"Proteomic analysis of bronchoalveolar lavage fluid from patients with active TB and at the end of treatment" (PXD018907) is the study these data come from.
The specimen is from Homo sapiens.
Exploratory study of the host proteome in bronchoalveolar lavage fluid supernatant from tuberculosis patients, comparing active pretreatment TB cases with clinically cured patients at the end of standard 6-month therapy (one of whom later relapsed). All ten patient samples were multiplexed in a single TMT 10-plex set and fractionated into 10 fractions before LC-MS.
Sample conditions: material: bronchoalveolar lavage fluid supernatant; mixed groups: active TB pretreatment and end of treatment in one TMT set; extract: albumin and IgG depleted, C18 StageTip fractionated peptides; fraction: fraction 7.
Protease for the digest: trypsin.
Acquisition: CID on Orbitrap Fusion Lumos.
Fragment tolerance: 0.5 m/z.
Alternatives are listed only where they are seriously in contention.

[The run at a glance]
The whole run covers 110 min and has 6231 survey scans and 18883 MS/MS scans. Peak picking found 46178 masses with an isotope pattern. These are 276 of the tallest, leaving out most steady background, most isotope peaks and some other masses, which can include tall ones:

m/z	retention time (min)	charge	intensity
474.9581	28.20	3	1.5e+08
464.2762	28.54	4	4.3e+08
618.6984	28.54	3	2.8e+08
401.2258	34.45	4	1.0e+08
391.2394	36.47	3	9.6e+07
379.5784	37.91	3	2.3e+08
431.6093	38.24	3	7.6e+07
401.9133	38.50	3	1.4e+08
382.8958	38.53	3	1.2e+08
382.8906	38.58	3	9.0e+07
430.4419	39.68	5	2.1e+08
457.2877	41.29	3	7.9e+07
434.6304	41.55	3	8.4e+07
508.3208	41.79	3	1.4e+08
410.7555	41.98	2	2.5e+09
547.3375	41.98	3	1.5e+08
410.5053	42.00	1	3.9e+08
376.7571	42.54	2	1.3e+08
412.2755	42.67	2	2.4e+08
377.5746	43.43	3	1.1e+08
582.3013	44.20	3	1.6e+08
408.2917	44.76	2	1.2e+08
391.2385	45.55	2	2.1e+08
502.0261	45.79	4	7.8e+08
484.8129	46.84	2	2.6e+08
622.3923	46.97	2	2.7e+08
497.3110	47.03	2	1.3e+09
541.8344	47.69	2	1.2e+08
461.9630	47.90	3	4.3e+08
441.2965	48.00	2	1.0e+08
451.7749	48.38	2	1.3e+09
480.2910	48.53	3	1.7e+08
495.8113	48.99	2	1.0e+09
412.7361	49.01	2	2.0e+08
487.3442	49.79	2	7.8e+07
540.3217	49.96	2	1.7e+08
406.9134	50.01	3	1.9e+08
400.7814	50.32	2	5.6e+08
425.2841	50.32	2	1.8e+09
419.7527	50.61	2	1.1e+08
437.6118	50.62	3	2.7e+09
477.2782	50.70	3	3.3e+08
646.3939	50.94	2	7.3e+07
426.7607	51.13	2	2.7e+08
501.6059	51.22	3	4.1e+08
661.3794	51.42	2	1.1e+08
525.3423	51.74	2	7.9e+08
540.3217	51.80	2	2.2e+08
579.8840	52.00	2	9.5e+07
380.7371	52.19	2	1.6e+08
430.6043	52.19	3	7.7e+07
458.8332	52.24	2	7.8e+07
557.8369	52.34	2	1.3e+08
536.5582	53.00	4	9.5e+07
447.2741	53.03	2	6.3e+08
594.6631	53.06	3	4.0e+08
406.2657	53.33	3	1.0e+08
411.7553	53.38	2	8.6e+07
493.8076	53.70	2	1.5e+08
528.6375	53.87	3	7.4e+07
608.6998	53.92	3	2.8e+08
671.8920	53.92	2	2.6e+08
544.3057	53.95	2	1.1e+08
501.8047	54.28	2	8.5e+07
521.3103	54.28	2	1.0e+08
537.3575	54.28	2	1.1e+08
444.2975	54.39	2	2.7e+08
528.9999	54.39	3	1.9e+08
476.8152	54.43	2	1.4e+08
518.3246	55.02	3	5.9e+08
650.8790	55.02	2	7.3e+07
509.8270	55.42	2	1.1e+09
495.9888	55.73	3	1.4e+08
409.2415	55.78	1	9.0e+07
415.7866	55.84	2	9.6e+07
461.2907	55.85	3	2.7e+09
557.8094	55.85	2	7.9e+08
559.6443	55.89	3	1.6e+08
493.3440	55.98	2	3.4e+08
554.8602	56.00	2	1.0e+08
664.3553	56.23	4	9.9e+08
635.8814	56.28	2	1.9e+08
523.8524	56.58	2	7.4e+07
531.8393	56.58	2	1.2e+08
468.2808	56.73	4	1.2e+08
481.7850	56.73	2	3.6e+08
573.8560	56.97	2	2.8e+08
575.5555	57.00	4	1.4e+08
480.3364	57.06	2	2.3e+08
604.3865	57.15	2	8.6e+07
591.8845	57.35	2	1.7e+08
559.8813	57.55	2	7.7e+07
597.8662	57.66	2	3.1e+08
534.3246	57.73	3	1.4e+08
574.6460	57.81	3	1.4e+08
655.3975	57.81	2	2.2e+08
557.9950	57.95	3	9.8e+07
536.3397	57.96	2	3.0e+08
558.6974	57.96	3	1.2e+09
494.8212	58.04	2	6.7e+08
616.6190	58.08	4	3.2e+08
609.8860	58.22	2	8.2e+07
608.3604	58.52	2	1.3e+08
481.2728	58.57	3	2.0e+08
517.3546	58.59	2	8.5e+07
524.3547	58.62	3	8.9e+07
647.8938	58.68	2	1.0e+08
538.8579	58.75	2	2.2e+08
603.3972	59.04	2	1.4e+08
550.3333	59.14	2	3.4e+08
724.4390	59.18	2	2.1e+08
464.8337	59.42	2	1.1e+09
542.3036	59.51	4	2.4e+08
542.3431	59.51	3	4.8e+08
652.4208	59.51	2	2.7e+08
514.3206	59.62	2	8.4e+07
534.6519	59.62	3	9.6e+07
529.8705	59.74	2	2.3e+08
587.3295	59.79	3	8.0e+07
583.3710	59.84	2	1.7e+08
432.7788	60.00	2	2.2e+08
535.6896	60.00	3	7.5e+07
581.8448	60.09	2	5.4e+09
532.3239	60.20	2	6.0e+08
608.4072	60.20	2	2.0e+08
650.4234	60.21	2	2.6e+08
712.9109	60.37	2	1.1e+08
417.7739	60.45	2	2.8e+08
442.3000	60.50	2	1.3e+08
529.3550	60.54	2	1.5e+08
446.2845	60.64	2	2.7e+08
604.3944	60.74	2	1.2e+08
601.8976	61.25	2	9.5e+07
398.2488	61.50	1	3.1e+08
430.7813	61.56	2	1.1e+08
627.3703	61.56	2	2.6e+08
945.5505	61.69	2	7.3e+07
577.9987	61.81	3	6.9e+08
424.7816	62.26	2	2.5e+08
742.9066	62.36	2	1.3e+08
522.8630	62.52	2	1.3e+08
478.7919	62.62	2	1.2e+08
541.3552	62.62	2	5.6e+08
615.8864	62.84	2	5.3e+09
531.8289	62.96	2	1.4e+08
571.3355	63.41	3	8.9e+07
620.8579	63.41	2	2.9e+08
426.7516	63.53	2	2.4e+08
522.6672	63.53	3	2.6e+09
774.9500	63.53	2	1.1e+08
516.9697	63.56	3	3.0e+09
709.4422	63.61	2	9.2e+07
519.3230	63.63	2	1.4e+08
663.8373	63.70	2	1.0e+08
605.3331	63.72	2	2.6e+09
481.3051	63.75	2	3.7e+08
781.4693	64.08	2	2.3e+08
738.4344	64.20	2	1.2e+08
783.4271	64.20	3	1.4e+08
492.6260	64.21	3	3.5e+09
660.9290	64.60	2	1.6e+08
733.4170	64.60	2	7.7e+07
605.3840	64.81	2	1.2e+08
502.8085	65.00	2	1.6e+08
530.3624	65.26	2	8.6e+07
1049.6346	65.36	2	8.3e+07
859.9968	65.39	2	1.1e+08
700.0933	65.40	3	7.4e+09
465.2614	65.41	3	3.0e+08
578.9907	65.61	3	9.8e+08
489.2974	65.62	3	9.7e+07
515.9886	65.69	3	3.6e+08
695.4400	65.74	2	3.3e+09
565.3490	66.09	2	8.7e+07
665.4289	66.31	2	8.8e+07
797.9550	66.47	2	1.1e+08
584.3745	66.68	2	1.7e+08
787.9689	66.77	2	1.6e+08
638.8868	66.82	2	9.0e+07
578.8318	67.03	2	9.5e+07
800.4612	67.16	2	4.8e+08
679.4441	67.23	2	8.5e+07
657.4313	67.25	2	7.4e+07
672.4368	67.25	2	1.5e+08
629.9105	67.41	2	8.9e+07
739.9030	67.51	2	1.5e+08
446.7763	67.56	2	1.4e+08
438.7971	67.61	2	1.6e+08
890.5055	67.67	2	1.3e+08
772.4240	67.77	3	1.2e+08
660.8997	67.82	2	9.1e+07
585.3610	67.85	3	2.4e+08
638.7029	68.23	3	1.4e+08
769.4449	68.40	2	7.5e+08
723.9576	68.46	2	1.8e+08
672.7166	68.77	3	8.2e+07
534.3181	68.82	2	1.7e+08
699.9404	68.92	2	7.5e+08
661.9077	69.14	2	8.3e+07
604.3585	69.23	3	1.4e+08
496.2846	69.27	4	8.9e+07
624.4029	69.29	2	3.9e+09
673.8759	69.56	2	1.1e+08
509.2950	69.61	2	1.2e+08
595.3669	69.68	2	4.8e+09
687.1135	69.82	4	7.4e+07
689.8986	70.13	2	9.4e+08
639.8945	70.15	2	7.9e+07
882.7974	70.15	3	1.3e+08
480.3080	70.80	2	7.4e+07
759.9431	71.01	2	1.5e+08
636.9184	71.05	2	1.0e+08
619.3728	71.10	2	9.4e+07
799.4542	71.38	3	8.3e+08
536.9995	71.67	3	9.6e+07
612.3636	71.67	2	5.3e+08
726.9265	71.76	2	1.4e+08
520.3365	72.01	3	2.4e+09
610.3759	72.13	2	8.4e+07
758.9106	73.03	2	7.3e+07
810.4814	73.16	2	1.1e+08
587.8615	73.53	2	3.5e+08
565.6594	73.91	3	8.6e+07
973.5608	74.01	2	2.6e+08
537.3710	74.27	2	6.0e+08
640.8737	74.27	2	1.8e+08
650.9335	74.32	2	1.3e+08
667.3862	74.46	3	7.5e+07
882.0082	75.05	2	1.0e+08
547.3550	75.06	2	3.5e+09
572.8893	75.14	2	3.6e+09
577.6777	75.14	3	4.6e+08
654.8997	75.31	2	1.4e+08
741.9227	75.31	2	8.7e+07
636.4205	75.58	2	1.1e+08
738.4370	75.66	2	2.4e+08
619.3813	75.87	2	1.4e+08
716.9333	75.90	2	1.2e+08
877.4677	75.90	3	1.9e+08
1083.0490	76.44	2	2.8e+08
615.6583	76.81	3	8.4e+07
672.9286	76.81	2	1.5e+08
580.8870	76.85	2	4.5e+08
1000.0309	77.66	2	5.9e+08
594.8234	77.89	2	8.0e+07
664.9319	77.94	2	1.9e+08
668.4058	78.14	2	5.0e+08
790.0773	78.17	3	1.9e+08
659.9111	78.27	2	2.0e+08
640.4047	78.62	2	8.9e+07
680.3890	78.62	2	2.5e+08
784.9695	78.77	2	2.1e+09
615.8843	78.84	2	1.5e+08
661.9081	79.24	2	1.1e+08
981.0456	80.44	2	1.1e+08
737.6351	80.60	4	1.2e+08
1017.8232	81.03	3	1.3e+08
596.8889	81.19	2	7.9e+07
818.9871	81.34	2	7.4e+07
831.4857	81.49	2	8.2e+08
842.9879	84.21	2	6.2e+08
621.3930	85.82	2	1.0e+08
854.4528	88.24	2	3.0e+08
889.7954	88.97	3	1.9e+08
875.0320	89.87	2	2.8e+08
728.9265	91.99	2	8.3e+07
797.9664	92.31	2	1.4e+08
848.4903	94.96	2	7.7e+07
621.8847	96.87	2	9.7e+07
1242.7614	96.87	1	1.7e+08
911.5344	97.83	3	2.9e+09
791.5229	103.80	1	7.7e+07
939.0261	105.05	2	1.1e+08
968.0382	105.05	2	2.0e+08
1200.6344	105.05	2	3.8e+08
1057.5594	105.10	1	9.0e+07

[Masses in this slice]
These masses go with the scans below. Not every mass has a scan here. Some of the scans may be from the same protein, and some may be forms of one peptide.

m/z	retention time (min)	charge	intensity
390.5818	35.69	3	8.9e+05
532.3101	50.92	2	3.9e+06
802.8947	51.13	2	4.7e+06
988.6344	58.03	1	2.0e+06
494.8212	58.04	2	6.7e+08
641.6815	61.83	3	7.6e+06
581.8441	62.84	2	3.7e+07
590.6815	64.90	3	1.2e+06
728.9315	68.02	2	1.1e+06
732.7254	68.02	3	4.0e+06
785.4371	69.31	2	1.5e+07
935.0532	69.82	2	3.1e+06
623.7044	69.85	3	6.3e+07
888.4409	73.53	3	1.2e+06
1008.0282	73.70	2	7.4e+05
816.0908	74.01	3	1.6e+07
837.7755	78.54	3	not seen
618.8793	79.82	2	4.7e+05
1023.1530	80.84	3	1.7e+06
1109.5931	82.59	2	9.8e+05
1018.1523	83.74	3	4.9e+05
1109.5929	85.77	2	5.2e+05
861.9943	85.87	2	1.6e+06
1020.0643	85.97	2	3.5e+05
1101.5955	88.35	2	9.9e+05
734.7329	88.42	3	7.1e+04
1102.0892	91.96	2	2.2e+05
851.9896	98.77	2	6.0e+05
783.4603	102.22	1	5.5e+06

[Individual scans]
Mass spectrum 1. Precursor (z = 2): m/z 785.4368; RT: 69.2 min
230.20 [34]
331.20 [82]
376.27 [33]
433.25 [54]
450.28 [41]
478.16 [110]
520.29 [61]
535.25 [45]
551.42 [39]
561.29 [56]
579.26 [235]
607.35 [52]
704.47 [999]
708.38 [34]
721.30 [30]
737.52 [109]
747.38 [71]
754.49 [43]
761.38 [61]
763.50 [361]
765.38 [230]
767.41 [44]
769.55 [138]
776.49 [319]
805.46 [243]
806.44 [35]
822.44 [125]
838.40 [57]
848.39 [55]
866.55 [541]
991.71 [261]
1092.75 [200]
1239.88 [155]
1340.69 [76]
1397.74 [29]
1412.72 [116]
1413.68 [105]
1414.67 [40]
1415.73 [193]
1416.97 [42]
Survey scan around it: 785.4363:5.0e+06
Suggested sequence: [+229.1629]-TFTWTPSSGK[+229.1629], 99%
From: Immunoglobulin heavy constant alpha 1 (IGHA1, P01876) (or a close relative)
Interpreted peaks:
376.27: y1
433.25: y2
520.29: y3
607.35: y4
704.47: y5
805.46: y6
991.71: y7
1092.75: y8
1239.88: y9
331.20: b1
478.16: b2
579.26: b3
765.38: b4
866.55: b5
561.29: b3-H2O
747.38: b4-H2O
848.39: b5-H2O
450.28: a2
551.42: a3
737.52: a4
838.40: a5
776.49: prec-H2O^2
806.44: y6 isotope

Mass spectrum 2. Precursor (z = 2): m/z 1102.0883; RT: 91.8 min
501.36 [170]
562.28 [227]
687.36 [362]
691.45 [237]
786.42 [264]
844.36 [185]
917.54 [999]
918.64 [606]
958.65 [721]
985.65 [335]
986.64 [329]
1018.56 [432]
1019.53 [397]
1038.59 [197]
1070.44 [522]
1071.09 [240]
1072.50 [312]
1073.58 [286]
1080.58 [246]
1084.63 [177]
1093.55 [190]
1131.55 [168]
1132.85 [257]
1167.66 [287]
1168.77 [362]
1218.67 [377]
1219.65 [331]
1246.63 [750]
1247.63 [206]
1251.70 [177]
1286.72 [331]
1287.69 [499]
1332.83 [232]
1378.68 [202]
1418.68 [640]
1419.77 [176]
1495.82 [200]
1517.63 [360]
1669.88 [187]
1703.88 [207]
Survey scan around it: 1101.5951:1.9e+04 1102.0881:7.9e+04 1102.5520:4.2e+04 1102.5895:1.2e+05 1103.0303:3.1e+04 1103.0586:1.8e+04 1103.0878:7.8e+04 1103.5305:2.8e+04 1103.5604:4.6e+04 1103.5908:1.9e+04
Suggested sequence: [+229.1629]-YAASSYLSLTPEQ[+0.9840]WK[+229.1629], 85%
From: Immunoglobulin lambda-1 light chain (P0DOX8) (or a close relative)
Interpreted peaks:
562.28: y2
691.45: y3
917.54: y5
1018.56: y6
1131.55: y7
1218.67: y8
985.65: b7
1072.50: b8
1286.72: b10
1167.66: b9-H2O
1495.82: b12-NH3
844.36: a6
918.64: y5 isotope
1219.65: y8 isotope

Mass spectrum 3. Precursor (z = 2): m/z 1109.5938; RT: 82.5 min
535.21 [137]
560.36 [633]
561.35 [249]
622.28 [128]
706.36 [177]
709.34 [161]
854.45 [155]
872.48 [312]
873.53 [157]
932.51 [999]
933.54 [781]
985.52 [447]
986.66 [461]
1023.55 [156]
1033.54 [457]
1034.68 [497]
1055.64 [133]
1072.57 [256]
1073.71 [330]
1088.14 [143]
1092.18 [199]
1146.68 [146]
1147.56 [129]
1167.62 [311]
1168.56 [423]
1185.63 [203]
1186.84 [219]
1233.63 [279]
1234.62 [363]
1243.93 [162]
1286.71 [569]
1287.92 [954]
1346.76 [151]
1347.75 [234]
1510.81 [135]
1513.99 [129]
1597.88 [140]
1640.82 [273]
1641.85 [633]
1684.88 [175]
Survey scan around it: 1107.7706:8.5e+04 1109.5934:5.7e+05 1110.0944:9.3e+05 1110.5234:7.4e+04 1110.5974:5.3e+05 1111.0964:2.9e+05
Relative to scan 2, the neutral mass is about 15.01 Da heavier. Recurring here: that scan's b7, b8 and b10. Shifted by that mass: scan 2's y3 to 706.36, y5 to 932.51, y6 to 1033.54, y7 to 1146.68, y8 to 1233.63.
Suggested sequence: [+229.1629]-YAASSYLSLTPEQW[+15.9949]K[+229.1629], 90%
From: Immunoglobulin lambda-1 light chain (P0DOX8) (or a close relative)
Interpreted peaks:
706.36: y3
932.51: y5
1033.54: y6
1146.68: y7
1233.63: y8
1346.76: y9
535.21: b3
622.28: b4
709.34: b5
872.48: b6
985.52: b7
1072.57: b8
1185.63: b9
1286.71: b10
1640.82: b13
560.36: y2-H2O
854.45: b6-H2O
1167.62: b9-H2O
873.53: b6 isotope
1147.56: y7 isotope

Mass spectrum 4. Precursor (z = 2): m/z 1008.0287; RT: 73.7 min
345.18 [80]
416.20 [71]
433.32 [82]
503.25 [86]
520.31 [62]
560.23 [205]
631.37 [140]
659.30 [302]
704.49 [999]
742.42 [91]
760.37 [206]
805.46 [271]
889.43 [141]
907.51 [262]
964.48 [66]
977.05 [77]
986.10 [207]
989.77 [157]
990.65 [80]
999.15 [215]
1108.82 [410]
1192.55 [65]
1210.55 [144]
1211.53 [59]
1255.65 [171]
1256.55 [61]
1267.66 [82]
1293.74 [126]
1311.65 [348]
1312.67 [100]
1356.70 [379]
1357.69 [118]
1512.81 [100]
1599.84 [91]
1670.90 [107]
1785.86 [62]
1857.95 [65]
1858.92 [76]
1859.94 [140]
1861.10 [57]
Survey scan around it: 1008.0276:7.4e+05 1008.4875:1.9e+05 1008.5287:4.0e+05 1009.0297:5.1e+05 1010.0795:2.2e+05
Relative to scan 1, this peptide measures about 445.18 Da heavier. The peaks in common include scan 1's y2, y3, y5 and y6. Moved by the same mass: scan 1's b4 to 1210.55 (b9 here), b5 to 1311.65 (b10 here).
Suggested sequence: [+229.1629]-DASGVTFTW[+15.9949]TPSSGK[+229.1629], 75%
From: Immunoglobulin heavy constant alpha 1 (IGHA1, P01876), if the peptide is right
Interpreted peaks:
433.32: y2
520.31: y3
704.49: y5
805.46: y6
1108.82: y8
1255.65: y9
1356.70: y10
1512.81: y12
1599.84: y13
1670.90: y14
345.18: b1
416.20: b2
503.25: b3
560.23: b4
659.30: b5
760.37: b6
907.51: b7
1210.55: b9
1311.65: b10
742.42: b6-H2O
889.43: b7-H2O
1192.55: b9-H2O
1293.74: b10-H2O
631.37: a5
999.15: prec-H2O^2
1211.53: b9 isotope
1256.55: y9 isotope
1312.67: b10 isotope
1357.69: y10 isotope

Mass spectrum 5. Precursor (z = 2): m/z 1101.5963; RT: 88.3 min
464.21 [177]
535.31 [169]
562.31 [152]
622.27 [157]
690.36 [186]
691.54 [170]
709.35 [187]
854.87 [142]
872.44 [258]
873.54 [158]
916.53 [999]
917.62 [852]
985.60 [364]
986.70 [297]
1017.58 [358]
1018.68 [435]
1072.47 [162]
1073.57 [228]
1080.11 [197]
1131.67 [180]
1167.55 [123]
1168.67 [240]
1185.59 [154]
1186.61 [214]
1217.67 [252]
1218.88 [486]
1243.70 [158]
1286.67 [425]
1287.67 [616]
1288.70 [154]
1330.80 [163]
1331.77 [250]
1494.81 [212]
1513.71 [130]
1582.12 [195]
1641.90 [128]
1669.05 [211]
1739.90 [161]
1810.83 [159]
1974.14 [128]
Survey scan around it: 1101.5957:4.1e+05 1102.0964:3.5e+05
Compared with scan 2, the neutral mass is about 0.98 Da lighter. Shared peaks include that scan's b7, b8, b10 and y2.
Suggested sequence: [+229.1629]-YAASSYLSLTPEQWK[+229.1629], 99%
From: Immunoglobulin lambda-1 light chain (P0DOX8) (or a close relative)
Interpreted peaks:
562.31: y2
690.36: y3
916.53: y5
1017.58: y6
1217.67: y8
1330.80: y9
464.21: b2
535.31: b3
622.27: b4
709.35: b5
872.44: b6
985.60: b7
1072.47: b8
1185.59: b9
1286.67: b10
1167.55: b9-H2O
1494.81: b12-H2O
873.54: b6 isotope

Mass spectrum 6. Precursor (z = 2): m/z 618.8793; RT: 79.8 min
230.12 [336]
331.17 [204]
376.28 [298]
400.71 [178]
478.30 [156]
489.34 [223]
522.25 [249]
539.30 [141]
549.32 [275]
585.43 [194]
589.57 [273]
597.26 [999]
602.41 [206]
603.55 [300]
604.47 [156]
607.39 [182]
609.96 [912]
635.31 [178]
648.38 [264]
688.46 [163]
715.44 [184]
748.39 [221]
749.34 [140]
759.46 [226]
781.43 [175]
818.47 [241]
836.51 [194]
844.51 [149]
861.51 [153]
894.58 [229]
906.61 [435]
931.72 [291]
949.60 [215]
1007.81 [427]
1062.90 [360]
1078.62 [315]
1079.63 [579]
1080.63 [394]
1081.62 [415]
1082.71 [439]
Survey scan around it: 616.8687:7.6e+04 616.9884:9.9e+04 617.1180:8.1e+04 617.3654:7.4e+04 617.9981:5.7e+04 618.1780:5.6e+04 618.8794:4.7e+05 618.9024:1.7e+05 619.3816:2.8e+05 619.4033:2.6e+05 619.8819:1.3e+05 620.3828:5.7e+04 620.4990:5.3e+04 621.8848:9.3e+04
Suggested sequence: [+229.1629]-TFAVTSILR, 99%
From: Immunoglobulin heavy constant alpha 1 (IGHA1, P01876)
Interpreted peaks:
688.46: y6
759.46: y7
906.61: y8
331.17: b1
478.30: b2
549.32: b3
648.38: b4
836.51: b6
949.60: b7
818.47: b6-H2O
609.96: prec-H2O^2

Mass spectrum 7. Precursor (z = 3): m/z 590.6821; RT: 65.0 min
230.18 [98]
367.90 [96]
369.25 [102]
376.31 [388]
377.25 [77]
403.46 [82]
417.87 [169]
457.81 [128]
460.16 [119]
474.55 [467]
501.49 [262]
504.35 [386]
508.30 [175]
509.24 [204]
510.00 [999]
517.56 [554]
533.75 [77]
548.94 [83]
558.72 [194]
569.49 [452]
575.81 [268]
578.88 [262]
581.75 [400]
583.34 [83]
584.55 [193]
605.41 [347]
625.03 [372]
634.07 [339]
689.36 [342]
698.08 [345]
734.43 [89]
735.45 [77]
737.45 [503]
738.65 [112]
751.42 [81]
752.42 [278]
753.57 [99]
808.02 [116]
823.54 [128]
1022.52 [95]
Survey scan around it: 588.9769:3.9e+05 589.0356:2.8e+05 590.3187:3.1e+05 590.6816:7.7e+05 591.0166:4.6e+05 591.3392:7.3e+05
Suggested sequence: [+229.1629]-GHEALPLAFTQK[+229.1629], 99%
From: Immunoglobulin heavy constant alpha 1 (IGHA1, P01876) (or a close relative)
Interpreted peaks:
376.31: y1
504.35: y2
605.41: y3
752.42: y4
823.54: y5
517.56: y7^2
737.45: b5
369.25: b5^2
417.87: b6^2
474.55: b7^2
510.00: b8^2
583.34: b9^2
634.07: b10^2
698.08: b11^2
734.43: y4-H2O
508.30: y7-H2O^2
625.03: b10-H2O^2
377.25: y1 isotope
753.57: y4 isotope

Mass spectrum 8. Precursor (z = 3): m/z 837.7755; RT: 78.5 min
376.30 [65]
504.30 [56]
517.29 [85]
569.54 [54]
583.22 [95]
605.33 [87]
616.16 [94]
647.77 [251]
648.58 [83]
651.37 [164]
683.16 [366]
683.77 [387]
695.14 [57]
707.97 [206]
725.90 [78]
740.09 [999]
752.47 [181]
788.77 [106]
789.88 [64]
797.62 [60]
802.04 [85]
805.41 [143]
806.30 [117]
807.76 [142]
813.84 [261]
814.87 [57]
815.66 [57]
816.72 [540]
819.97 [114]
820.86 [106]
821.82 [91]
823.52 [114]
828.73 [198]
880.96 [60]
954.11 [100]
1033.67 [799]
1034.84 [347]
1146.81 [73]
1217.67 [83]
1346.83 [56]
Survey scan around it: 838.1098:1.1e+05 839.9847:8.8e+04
Against scan 7, the neutral mass is about 741.28 Da heavier. Shared peaks include that scan's y1, y2, y3, y4, y5 and y7^2. Shifted by that mass, divided by the ion's charge: scan 7's b5^2 to 740.09 (b11^2 here), b6^2 to 788.77 (b12^2 here), b9^2 to 954.11 (b15^2 here).
Suggested sequence: [+229.1629]-TFSC[+57.0215]M[+15.9949]VGHEALPLAFTQK[+229.1629], 85% / [+229.1629]-TFSC[+57.0215]MVGH[+15.9949]EALPLAFTQK[+229.1629], 15%
The site of the modification is ambiguous.
From: Immunoglobulin heavy constant alpha 1 (IGHA1, P01876) (or a close relative)
Interpreted peaks (best match):
376.30: y1
504.30: y2
605.33: y3
752.47: y4
823.52: y5
1033.67: y7
517.29: y7^2
1146.81: y8
1217.67: y9
1346.83: y10
583.22: b8^2
647.77: b9^2
683.77: b10^2
740.09: b11^2
788.77: b12^2
954.11: b15^2
805.41: y5-H2O
1034.84: y7 isotope

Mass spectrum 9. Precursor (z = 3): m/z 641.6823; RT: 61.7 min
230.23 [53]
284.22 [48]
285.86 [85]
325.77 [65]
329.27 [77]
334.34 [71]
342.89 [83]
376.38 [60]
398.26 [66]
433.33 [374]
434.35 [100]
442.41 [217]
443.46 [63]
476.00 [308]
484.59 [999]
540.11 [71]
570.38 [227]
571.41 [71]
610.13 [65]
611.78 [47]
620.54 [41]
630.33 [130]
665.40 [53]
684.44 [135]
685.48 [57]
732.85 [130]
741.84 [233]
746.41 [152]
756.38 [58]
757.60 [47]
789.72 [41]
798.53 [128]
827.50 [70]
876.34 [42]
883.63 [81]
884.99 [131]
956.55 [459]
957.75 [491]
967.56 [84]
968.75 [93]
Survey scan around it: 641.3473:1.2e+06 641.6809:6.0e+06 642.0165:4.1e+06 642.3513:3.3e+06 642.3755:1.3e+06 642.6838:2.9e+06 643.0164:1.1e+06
Suggested sequence: [+229.1629]-VLPGC[+57.0215]AEPWNHGK[+229.1629], 99%
From: Immunoglobulin heavy constant alpha 1 (IGHA1, P01876)
Interpreted peaks:
376.38: y1
433.33: y2
570.38: y3
285.86: y3^2
684.44: y4
342.89: y4^2
967.56: y6
484.59: y6^2
741.84: y11^2
329.27: b1
442.41: b2
756.38: b5
827.50: b6
956.55: b7
620.54: b9^2
732.85: y11-NH3^2 or y11-H2O^2
434.35: y2 isotope
443.46: b2 isotope
571.41: y3 isotope
685.48: y4 isotope

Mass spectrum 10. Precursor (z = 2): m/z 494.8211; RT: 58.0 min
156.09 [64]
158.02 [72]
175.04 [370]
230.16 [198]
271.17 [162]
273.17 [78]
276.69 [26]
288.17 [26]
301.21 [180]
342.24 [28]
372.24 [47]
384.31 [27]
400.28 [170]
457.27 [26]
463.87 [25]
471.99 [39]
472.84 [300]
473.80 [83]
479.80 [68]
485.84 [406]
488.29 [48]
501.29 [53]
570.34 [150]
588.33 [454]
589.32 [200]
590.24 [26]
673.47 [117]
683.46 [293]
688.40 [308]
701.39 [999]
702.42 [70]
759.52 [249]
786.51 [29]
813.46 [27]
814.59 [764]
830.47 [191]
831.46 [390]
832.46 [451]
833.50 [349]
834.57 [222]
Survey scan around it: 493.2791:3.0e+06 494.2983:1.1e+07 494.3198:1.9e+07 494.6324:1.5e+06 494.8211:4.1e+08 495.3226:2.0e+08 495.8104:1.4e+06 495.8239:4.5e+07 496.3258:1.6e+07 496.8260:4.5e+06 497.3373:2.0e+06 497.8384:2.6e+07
Compared with scan 6, this peptide measures about 248.12 Da lighter. The peaks in common include that scan's y6. Moved by the same mass: that scan's b3 to 301.21 (b1 here), b4 to 400.28 (b2 here), b6 to 588.33 (b4 here), b7 to 701.39 (b5 here).
Suggested sequence: [+229.1629]-AVTSILR, 99%
From: Immunoglobulin heavy constant alpha 1 (IGHA1, P01876) (or a close relative)
Interpreted peaks:
175.04: y1
288.17: y2
488.29: y4
589.32: y5
688.40: y6
301.21: b1
400.28: b2
501.29: b3
588.33: b4
701.39: b5
814.59: b6
158.02: y1-NH3
271.17: y2-NH3
384.31: y3-NH3
570.34: b4-H2O
683.46: b5-H2O
273.17: a1
372.24: a2
673.47: a5
786.51: a6
485.84: prec-H2O^2
590.24: y5 isotope
702.42: b5 isotope

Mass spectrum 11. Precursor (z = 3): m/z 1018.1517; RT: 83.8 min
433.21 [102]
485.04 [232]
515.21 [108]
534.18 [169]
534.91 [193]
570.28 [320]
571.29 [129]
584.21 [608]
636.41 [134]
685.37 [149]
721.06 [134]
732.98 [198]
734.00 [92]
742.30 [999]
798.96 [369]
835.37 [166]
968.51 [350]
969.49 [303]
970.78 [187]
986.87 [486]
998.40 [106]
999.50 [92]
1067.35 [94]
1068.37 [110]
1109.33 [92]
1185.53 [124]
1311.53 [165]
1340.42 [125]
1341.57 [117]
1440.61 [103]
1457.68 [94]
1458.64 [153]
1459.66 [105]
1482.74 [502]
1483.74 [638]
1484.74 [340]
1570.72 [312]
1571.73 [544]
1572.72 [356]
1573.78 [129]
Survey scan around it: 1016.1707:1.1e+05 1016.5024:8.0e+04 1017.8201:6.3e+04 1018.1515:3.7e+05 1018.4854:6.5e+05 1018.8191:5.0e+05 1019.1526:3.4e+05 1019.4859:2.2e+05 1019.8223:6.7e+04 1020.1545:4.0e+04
Against scan 9, the neutral mass is about 1129.41 Da heavier. Shared peaks include that scan's y2, y3, y6^2 and y11^2.
Suggested sequence: [+229.1629]-DLC[+57.0215]GC[+57.0215]YSVSSVLPGC[+57.0215]AEPWN[+0.9840]HGK[+229.1629], 85%
From: Immunoglobulin heavy constant alpha 1 (IGHA1, P01876)
Interpreted peaks:
433.21: y2
570.28: y3
685.37: y4
968.51: y6
485.04: y6^2
1482.74: y11
742.30: y11^2
1109.33: y18^2
835.37: b5
998.40: b6
636.41: b9^2
1457.68: b11
1570.72: b12
1311.53: y9-NH3
732.98: y11-H2O^2
1067.35: b7-H2O
1068.37: b7-NH3
571.29: y3 isotope

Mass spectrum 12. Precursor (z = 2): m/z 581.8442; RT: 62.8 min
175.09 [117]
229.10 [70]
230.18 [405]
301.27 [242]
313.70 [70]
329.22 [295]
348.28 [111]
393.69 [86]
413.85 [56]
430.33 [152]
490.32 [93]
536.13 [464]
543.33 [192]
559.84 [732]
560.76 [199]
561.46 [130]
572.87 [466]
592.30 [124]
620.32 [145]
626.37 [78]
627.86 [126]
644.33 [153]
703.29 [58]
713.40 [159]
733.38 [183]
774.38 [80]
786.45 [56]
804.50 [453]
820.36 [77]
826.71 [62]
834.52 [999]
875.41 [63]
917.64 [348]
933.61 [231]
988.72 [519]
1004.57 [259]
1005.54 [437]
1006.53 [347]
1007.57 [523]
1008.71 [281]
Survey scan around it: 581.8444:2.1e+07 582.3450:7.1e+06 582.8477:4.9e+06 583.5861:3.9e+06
Suggested sequence: [+229.1629]-VTLTC[+57.0215]LAR, 99%
From: Immunoglobulin heavy constant alpha 1 (IGHA1, P01876) (or a close relative)
Interpreted peaks:
175.09: y1
620.32: y5
733.38: y6
834.52: y7
329.22: b1
430.33: b2
543.33: b3
644.33: b4
804.50: b5
917.64: b6
988.72: b7
229.10: y2-NH3
626.37: b4-H2O
786.45: b5-H2O
301.27: a1
572.87: prec-H2O^2

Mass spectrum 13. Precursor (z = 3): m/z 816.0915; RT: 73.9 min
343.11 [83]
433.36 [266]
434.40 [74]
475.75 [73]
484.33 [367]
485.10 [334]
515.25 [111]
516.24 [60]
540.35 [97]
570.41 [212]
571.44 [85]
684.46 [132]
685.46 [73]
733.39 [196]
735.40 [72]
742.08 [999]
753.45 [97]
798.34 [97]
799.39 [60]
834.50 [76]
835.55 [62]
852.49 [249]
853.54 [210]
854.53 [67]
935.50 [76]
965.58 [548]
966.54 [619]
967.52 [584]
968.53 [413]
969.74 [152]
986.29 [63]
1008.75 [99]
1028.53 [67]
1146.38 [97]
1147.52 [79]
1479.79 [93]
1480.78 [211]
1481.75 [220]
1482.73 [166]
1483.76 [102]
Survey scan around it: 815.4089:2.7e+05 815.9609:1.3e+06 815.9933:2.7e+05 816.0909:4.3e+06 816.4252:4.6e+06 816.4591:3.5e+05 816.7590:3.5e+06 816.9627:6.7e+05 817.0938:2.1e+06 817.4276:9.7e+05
Compared with scan 9, this peptide measures about 523.23 Da heavier. Recurring here: scan 9's y2, y3, y4 and y6^2. Shifted by that mass: that scan's b1 to 852.49 (b6 here), b2 to 965.58 (b7 here), b7 to 1479.79 (b12 here).
Suggested sequence: [+229.1629]-YSVSSVLPGC[+57.0215]AEPWNHGK[+229.1629], 90%
From: Immunoglobulin heavy constant alpha 1 (IGHA1, P01876)
Interpreted peaks:
433.36: y2
570.41: y3
684.46: y4
484.33: y6^2
1481.75: y11
798.34: y12^2
753.45: b5
852.49: b6
965.58: b7
1479.79: b12
735.40: b5-H2O
834.50: b6-H2O
434.40: y2 isotope
571.44: y3 isotope
685.46: y4 isotope
1482.73: y11 isotope

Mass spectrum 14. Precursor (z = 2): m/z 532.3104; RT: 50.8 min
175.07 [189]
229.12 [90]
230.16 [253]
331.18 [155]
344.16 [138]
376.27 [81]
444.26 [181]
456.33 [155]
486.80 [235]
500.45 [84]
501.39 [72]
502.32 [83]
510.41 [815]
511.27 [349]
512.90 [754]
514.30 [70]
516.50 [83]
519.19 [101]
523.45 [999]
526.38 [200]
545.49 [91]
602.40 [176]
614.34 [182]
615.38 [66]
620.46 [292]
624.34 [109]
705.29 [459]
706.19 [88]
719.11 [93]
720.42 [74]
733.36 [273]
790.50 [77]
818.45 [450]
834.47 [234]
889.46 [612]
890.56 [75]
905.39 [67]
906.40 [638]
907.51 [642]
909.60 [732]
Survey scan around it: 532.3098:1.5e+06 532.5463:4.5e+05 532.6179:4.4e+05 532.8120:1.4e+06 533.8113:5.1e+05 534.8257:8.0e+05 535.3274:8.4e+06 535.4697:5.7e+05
Compared with scan 12, the neutral mass is about 99.07 Da lighter. The peaks in common include scan 12's y1 and y6. Shifted by that mass: scan 12's b2 to 331.18 (b1 here), b3 to 444.26 (b2 here), b5 to 705.29 (b4 here), b6 to 818.45 (b5 here), b7 to 889.46 (b6 here).
Suggested sequence: [+229.1629]-TLTC[+57.0215]LAR, 99%
From: Immunoglobulin heavy constant alpha 1 (IGHA1, P01876) (or a close relative)
Interpreted peaks:
175.07: y1
519.19: y4
733.36: y6
331.18: b1
444.26: b2
705.29: b4
818.45: b5
889.46: b6
229.12: y2-NH3
790.50: a5
523.45: prec-H2O^2
706.19: b4 isotope
890.56: b6 isotope

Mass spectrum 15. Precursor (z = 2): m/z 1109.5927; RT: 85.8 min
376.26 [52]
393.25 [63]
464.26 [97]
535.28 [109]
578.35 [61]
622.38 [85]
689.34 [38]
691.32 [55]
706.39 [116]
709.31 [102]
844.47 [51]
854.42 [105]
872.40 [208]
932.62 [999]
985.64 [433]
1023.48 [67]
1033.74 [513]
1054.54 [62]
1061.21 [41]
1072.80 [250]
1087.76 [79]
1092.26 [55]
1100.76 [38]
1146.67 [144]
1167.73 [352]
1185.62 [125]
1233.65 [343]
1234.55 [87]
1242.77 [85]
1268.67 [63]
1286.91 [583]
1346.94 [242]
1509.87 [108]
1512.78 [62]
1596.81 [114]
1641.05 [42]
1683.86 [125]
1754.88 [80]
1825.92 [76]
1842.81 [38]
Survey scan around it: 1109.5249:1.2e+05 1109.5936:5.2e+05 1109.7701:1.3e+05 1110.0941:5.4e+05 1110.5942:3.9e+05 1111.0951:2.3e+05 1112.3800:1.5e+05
Same precursor as scan 3, but 3 min later. Recurring here: scan 3's b7, b9, y3, y5, y6, y7, y8 and y9.
Suggested sequence: [+229.1629]-YAASSYLSLTPEQW[+15.9949]K[+229.1629], 90%
From: Immunoglobulin lambda-1 light chain (P0DOX8) (or a close relative)
Interpreted peaks:
376.26: y1
578.35: y2
706.39: y3
932.62: y5
1033.74: y6
1146.67: y7
1233.65: y8
1346.94: y9
1509.87: y10
1596.81: y11
1683.86: y12
1754.88: y13
393.25: b1
464.26: b2
535.28: b3
622.38: b4
709.31: b5
872.40: b6
985.64: b7
1185.62: b9
1512.78: b12
1842.81: b14
689.34: y3-NH3
691.32: b5-H2O
854.42: b6-H2O
1054.54: b8-H2O
1167.73: b9-H2O
1268.67: b10-H2O
844.47: a6
1100.76: prec-H2O^2
1234.55: y8 isotope

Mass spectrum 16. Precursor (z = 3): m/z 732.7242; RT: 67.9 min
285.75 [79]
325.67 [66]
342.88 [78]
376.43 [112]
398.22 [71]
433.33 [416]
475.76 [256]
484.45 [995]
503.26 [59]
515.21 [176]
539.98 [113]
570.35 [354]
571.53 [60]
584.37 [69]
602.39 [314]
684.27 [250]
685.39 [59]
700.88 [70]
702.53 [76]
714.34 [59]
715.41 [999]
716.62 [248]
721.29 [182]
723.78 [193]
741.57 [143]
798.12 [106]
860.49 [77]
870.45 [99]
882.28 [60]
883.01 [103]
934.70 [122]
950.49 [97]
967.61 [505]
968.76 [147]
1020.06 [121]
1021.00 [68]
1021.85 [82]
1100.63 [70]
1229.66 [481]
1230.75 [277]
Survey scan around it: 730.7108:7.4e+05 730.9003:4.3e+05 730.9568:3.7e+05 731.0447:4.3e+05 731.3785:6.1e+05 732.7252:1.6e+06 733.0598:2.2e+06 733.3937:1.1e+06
Relative to scan 13, this peptide measures about 250.10 Da lighter. Shared peaks include that scan's y2, y3, y6^2 and y12^2. Moved by the same mass: that scan's b5 to 503.26 (b3 here), b6 to 602.39 (b4 here), b7 to 715.41 (b5 here), b12 to 1229.66 (b10 here).
Suggested sequence: [+229.1629]-VSSVLPGC[+57.0215]AEPWNHGK[+229.1629], 99%
From: Immunoglobulin heavy constant alpha 1 (IGHA1, P01876)
Interpreted peaks:
376.43: y1
433.33: y2
570.35: y3
285.75: y3^2
342.88: y4^2
870.45: y5
967.61: y6
484.45: y6^2
741.57: y11^2
798.12: y12^2
934.70: y15^2
503.26: b3
602.39: b4
715.41: b5
515.21: b8^2
1100.63: b9
1229.66: b10
950.49: y6-NH3
398.22: b2-H2O
571.53: y3 isotope
968.76: y6 isotope
1230.75: b10 isotope

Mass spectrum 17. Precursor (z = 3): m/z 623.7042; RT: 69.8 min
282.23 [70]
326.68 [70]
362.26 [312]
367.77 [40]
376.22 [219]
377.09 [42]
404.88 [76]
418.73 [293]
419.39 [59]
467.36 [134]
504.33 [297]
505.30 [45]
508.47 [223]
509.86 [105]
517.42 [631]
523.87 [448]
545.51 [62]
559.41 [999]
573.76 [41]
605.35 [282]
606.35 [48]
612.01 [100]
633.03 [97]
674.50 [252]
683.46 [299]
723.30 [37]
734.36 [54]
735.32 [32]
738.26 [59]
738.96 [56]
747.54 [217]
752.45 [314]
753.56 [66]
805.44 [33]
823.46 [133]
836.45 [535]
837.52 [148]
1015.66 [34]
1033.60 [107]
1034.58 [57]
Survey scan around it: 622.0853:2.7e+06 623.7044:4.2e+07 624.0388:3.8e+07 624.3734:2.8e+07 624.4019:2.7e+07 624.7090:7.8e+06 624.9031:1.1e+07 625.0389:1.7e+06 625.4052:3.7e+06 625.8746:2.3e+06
Relative to scan 7, this peptide measures about 99.07 Da heavier. The peaks in common include scan 7's y1, y2, y3, y4, y5 and y7^2. Shifted by that mass, divided by the ion's charge: that scan's b5 to 836.45 (b6 here), b5^2 to 418.73 (b6^2 here), b6^2 to 467.36 (b7^2 here), b7^2 to 523.87 (b8^2 here), b8^2 to 559.41 (b9^2 here).
Suggested sequence: [+229.1629]-VGHEALPLAFTQK[+229.1629], 99%
From: Immunoglobulin heavy constant alpha 1 (IGHA1, P01876) (or a close relative)
Interpreted peaks:
376.22: y1
504.33: y2
605.35: y3
752.45: y4
823.46: y5
1033.60: y7
517.42: y7^2
573.76: y8^2
326.68: b4^2
723.30: b5
362.26: b5^2
836.45: b6
418.73: b6^2
467.36: b7^2
523.87: b8^2
559.41: b9^2
633.03: b10^2
683.46: b11^2
747.54: b12^2
805.44: y5-H2O
1015.66: y7-H2O
508.47: y7-H2O^2 or y12-H2O^3
377.09: y1 isotope
606.35: y3 isotope
753.56: y4 isotope
837.52: b6 isotope
1034.58: y7 isotope

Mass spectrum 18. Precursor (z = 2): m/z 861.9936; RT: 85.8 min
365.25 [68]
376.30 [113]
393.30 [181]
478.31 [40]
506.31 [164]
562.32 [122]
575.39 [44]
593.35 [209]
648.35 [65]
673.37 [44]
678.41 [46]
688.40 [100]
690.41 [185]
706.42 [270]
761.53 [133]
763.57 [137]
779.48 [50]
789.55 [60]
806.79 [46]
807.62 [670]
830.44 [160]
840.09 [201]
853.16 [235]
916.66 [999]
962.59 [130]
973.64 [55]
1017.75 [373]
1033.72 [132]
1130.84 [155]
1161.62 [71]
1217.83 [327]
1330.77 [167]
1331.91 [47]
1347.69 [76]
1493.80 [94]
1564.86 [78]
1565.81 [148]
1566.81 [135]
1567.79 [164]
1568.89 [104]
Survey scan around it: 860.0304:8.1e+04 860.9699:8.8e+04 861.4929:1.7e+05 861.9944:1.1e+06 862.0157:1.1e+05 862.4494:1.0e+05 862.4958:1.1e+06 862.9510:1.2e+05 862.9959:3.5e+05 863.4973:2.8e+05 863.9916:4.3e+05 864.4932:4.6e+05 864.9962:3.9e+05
Relative to scan 5, the neutral mass is about 479.21 Da lighter. Recurring here: scan 5's y2, y3, y5, y6, y8 and y9. Moved by the same mass: that scan's b6 to 393.30 (b1 here), b7 to 506.31 (b2 here), b8 to 593.35 (b3 here), b9 to 706.42 (b4 here), b10 to 807.62 (b5 here).
Suggested sequence: [+229.1629]-YLSLTPEQWK[+229.1629], 99%
From: Immunoglobulin lambda-1 light chain (P0DOX8) (or a close relative)
Interpreted peaks:
376.30: y1
562.32: y2
690.41: y3
916.66: y5
1017.75: y6
1130.84: y7
1217.83: y8
1330.77: y9
393.30: b1
506.31: b2
593.35: b3
706.42: b4
807.62: b5
1033.72: b7
1161.62: b8
1347.69: b9
673.37: y3-NH3
575.39: b3-H2O
688.40: b4-H2O
789.55: b5-H2O
365.25: a1
478.31: a2
678.41: a4
779.48: a5
853.16: prec-H2O^2
1331.91: y9 isotope

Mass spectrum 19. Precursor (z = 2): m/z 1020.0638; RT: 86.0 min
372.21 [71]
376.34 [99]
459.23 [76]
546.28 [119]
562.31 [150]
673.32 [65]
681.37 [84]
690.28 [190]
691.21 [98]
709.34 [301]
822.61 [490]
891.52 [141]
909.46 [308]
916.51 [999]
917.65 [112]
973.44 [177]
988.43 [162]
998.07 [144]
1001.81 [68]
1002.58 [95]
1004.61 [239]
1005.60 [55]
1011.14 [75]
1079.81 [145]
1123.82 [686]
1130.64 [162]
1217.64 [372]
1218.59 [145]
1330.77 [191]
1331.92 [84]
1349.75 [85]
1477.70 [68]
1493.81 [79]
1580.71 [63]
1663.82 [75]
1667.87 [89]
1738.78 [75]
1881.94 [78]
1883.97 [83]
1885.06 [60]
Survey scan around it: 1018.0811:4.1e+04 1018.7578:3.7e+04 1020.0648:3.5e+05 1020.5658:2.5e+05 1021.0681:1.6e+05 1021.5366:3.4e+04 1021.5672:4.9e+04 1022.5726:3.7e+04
Against scan 5, the neutral mass is about 163.06 Da lighter. Shared peaks include scan 5's y2, y3, y5, y8 and y9. Shifted by that mass: that scan's b3 to 372.21 (b2 here), b4 to 459.23 (b3 here), b5 to 546.28 (b4 here), b6 to 709.34 (b5 here), b7 to 822.61 (b6 here).
Suggested sequence: [+229.1629]-AASSYLSLTPEQWK[+229.1629], 99%
From: Immunoglobulin lambda-1 light chain (P0DOX8) (or a close relative)
Interpreted peaks:
376.34: y1
562.31: y2
690.28: y3
916.51: y5
1130.64: y7
1217.64: y8
1330.77: y9
1493.81: y10
1580.71: y11
1667.87: y12
1738.78: y13
372.21: b2
459.23: b3
546.28: b4
709.34: b5
822.61: b6
909.46: b7
1349.75: b11
1477.70: b12
1663.82: b13
673.32: y3-NH3
891.52: b7-H2O
1004.61: b8-H2O
681.37: a5
1011.14: prec-H2O^2
691.21: y3 isotope
917.65: y5 isotope
1005.60: b8-H2O isotope
1218.59: y8 isotope
1331.92: y9 isotope

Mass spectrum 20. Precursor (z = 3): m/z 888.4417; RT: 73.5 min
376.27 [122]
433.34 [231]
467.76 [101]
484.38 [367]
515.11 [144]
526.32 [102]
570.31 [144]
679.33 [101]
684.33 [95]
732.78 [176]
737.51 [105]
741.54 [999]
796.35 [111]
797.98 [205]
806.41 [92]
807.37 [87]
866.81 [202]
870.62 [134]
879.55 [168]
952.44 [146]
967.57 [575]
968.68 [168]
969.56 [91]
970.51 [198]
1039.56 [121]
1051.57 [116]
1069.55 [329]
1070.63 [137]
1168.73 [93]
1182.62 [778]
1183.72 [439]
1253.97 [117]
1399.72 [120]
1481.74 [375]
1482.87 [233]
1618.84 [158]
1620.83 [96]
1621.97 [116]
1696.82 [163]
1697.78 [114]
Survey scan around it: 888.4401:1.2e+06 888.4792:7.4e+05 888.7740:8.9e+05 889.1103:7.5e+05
Compared with scan 13, the neutral mass is about 217.05 Da heavier. The peaks in common include that scan's y2, y3, y6^2, y11 and y12^2. Shifted by that mass: scan 13's b5 to 970.51 (b7 here), b6 to 1069.55 (b8 here), b7 to 1182.62 (b9 here), b12 to 1696.82 (b14 here).
Suggested sequence: [+229.1629]-GC[+57.0215]YSVSSVLPGC[+57.0215]AEPWNHGK[+229.1629], 99%
From: Immunoglobulin heavy constant alpha 1 (IGHA1, P01876)
Interpreted peaks:
376.27: y1
433.34: y2
570.31: y3
870.62: y5
967.57: y6
484.38: y6^2
1481.74: y11
741.54: y11^2
797.98: y12^2
796.35: b5
970.51: b7
1069.55: b8
1182.62: b9
1696.82: b14
679.33: b4-H2O
952.44: b7-H2O
1051.57: b8-H2O
968.68: y6 isotope
1070.63: b8 isotope
1183.72: b9 isotope
1482.87: y11 isotope
1697.78: b14 isotope

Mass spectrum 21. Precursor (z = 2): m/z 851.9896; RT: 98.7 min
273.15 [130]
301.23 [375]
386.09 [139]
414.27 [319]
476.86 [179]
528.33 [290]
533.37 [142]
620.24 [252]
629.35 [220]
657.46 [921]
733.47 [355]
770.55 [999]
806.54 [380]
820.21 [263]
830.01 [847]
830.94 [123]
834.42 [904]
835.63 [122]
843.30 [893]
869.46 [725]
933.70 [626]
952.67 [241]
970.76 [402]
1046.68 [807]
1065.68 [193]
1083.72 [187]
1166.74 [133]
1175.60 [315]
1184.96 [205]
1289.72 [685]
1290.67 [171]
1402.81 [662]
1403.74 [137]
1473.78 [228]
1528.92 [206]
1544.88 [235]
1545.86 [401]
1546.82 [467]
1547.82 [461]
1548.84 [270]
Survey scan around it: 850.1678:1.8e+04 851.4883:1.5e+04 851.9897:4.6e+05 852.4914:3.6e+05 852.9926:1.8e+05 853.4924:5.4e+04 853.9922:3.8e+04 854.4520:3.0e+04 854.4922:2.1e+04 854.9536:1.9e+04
Compared with scan 12, the neutral mass is about 540.29 Da heavier. Recurring here: that scan's y5, y6 and y7. Moved by the same mass: scan 12's b1 to 869.46 (b6 here), b2 to 970.76 (b7 here), b3 to 1083.72 (b8 here), b4 to 1184.96 (b9 here), b7 to 1528.92 (b12 here).
Suggested sequence: [+229.1629]-ALNELVTLTC[+57.0215]LAR, 99%
From: Immunoglobulin heavy constant alpha 1 (IGHA1, P01876) (or a close relative)
Interpreted peaks:
620.24: y5
733.47: y6
834.42: y7
933.70: y8
1046.68: y9
1175.60: y10
1289.72: y11
1402.81: y12
301.23: b1
414.27: b2
528.33: b3
657.46: b4
770.55: b5
869.46: b6
970.76: b7
1083.72: b8
1184.96: b9
1528.92: b12
952.67: b7-H2O
1065.68: b8-H2O
1166.74: b9-H2O
273.15: a1
629.35: a4
843.30: prec-H2O^2
1290.67: y11 isotope
1403.74: y12 isotope

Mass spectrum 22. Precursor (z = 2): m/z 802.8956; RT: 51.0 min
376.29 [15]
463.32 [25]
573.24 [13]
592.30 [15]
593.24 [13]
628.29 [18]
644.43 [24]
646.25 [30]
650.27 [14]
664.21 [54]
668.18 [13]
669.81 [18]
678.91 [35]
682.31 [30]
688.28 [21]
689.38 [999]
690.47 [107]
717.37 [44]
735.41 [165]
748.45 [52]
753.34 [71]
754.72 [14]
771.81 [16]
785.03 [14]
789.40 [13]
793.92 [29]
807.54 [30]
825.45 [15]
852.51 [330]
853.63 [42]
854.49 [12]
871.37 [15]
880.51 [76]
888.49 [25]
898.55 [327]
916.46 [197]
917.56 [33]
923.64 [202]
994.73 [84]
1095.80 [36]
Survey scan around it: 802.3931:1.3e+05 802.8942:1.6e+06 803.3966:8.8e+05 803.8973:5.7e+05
Suggested sequence: TFTC[+57.0215]TAAYPESK[+229.1629], 99%
From: Immunoglobulin heavy constant alpha 1 (IGHA1, P01876)
Interpreted peaks:
376.29: y1
463.32: y2
689.38: y4
852.51: y5
923.64: y6
994.73: y7
678.91: y10^2
682.31: b6
753.34: b7
916.46: b8
664.21: b6-H2O
735.41: b7-H2O
898.55: b8-H2O
888.49: a8
793.92: prec-H2O^2
690.47: y4 isotope
853.63: y5 isotope
917.56: b8 isotope

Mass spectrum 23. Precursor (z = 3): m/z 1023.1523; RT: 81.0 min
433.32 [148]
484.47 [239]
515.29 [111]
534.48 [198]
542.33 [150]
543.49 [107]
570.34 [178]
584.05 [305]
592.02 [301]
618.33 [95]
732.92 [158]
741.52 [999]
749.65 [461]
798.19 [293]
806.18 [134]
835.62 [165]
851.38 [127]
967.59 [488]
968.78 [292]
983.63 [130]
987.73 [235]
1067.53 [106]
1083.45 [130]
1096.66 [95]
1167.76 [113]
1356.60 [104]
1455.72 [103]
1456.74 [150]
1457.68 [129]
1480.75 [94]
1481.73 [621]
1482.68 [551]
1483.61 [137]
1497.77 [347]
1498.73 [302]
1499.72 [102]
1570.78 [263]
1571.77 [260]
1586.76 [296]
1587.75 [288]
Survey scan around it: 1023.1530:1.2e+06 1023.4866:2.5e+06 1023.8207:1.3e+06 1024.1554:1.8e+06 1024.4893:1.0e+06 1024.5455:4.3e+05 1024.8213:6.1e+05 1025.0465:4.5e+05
Suggested sequence: unassigned

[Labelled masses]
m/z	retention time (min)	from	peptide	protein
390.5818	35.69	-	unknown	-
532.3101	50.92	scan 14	[+229.1629]-TLTC[+57.0215]LAR	IGHA1 (or a close relative)
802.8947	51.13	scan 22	TFTC[+57.0215]TAAYPESK[+229.1629]	IGHA1
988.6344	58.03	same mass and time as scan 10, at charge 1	[+229.1629]-AVTSILR	IGHA1 (or a close relative)
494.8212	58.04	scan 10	[+229.1629]-AVTSILR	IGHA1 (or a close relative)
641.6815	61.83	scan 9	[+229.1629]-VLPGC[+57.0215]AEPWNHGK[+229.1629]	IGHA1
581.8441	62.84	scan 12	[+229.1629]-VTLTC[+57.0215]LAR	IGHA1 (or a close relative)
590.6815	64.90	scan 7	[+229.1629]-GHEALPLAFTQK[+229.1629]	IGHA1 (or a close relative)
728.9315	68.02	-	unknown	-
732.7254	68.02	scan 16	[+229.1629]-VSSVLPGC[+57.0215]AEPWNHGK[+229.1629]	IGHA1
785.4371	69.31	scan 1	[+229.1629]-TFTWTPSSGK[+229.1629]	IGHA1 (or a close relative)
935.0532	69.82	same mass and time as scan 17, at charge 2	[+229.1629]-VGHEALPLAFTQK[+229.1629]	IGHA1 (or a close relative)
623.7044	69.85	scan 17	[+229.1629]-VGHEALPLAFTQK[+229.1629]	IGHA1 (or a close relative)
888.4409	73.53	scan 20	[+229.1629]-GC[+57.0215]YSVSSVLPGC[+57.0215]AEPWNHGK[+229.1629]	IGHA1
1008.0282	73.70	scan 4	[+229.1629]-DASGVTFTW[+15.9949]TPSSGK[+229.1629] (uncertain)	IGHA1, if the peptide is right
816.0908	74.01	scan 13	[+229.1629]-YSVSSVLPGC[+57.0215]AEPWNHGK[+229.1629]	IGHA1
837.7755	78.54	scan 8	[+229.1629]-TFSC[+57.0215]M[+15.9949]VGHEALPLAFTQK[+229.1629] (site uncertain)	IGHA1 (or a close relative)
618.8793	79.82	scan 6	[+229.1629]-TFAVTSILR	IGHA1
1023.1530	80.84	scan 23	unknown	-
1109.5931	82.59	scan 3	[+229.1629]-YAASSYLSLTPEQW[+15.9949]K[+229.1629]	Immunoglobulin lambda-1 light chain (P0DOX8) (or a close relative)
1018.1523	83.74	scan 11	[+229.1629]-DLC[+57.0215]GC[+57.0215]YSVSSVLPGC[+57.0215]AEPWN[+0.9840]HGK[+229.1629]	IGHA1
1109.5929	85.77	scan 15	[+229.1629]-YAASSYLSLTPEQW[+15.9949]K[+229.1629]	Immunoglobulin lambda-1 light chain (P0DOX8) (or a close relative)
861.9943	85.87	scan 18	[+229.1629]-YLSLTPEQWK[+229.1629]	Immunoglobulin lambda-1 light chain (P0DOX8) (or a close relative)
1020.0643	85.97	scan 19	[+229.1629]-AASSYLSLTPEQWK[+229.1629]	Immunoglobulin lambda-1 light chain (P0DOX8) (or a close relative)
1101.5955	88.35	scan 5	[+229.1629]-YAASSYLSLTPEQWK[+229.1629]	Immunoglobulin lambda-1 light chain (P0DOX8) (or a close relative)
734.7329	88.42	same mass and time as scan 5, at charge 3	[+229.1629]-YAASSYLSLTPEQWK[+229.1629]	Immunoglobulin lambda-1 light chain (P0DOX8) (or a close relative)
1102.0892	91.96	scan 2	[+229.1629]-YAASSYLSLTPEQ[+0.9840]WK[+229.1629]	Immunoglobulin lambda-1 light chain (P0DOX8) (or a close relative)
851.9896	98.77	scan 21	[+229.1629]-ALNELVTLTC[+57.0215]LAR	IGHA1 (or a close relative)
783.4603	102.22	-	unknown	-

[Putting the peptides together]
- Scans 1, 6, 7, 8, 9, 10, 11, 12, 13, 14, 16, 17, 20, 21 and 22: 15 peptides of Immunoglobulin heavy constant alpha 1 (IGHA1, P01876). These scans cover residues 159-168, 178-212, 241-253, 291-299 and 310-327 of its 398 residues. 8 of the peptides could also come from a close relative. Scan 4 may belong here too.
- Scans 2, 3, 5, 15, 18 and 19: 3 peptides of Immunoglobulin lambda-1 light chain (P0DOX8). These scans cover residues 176-190 of its 216 residues. Each could also come from a close relative.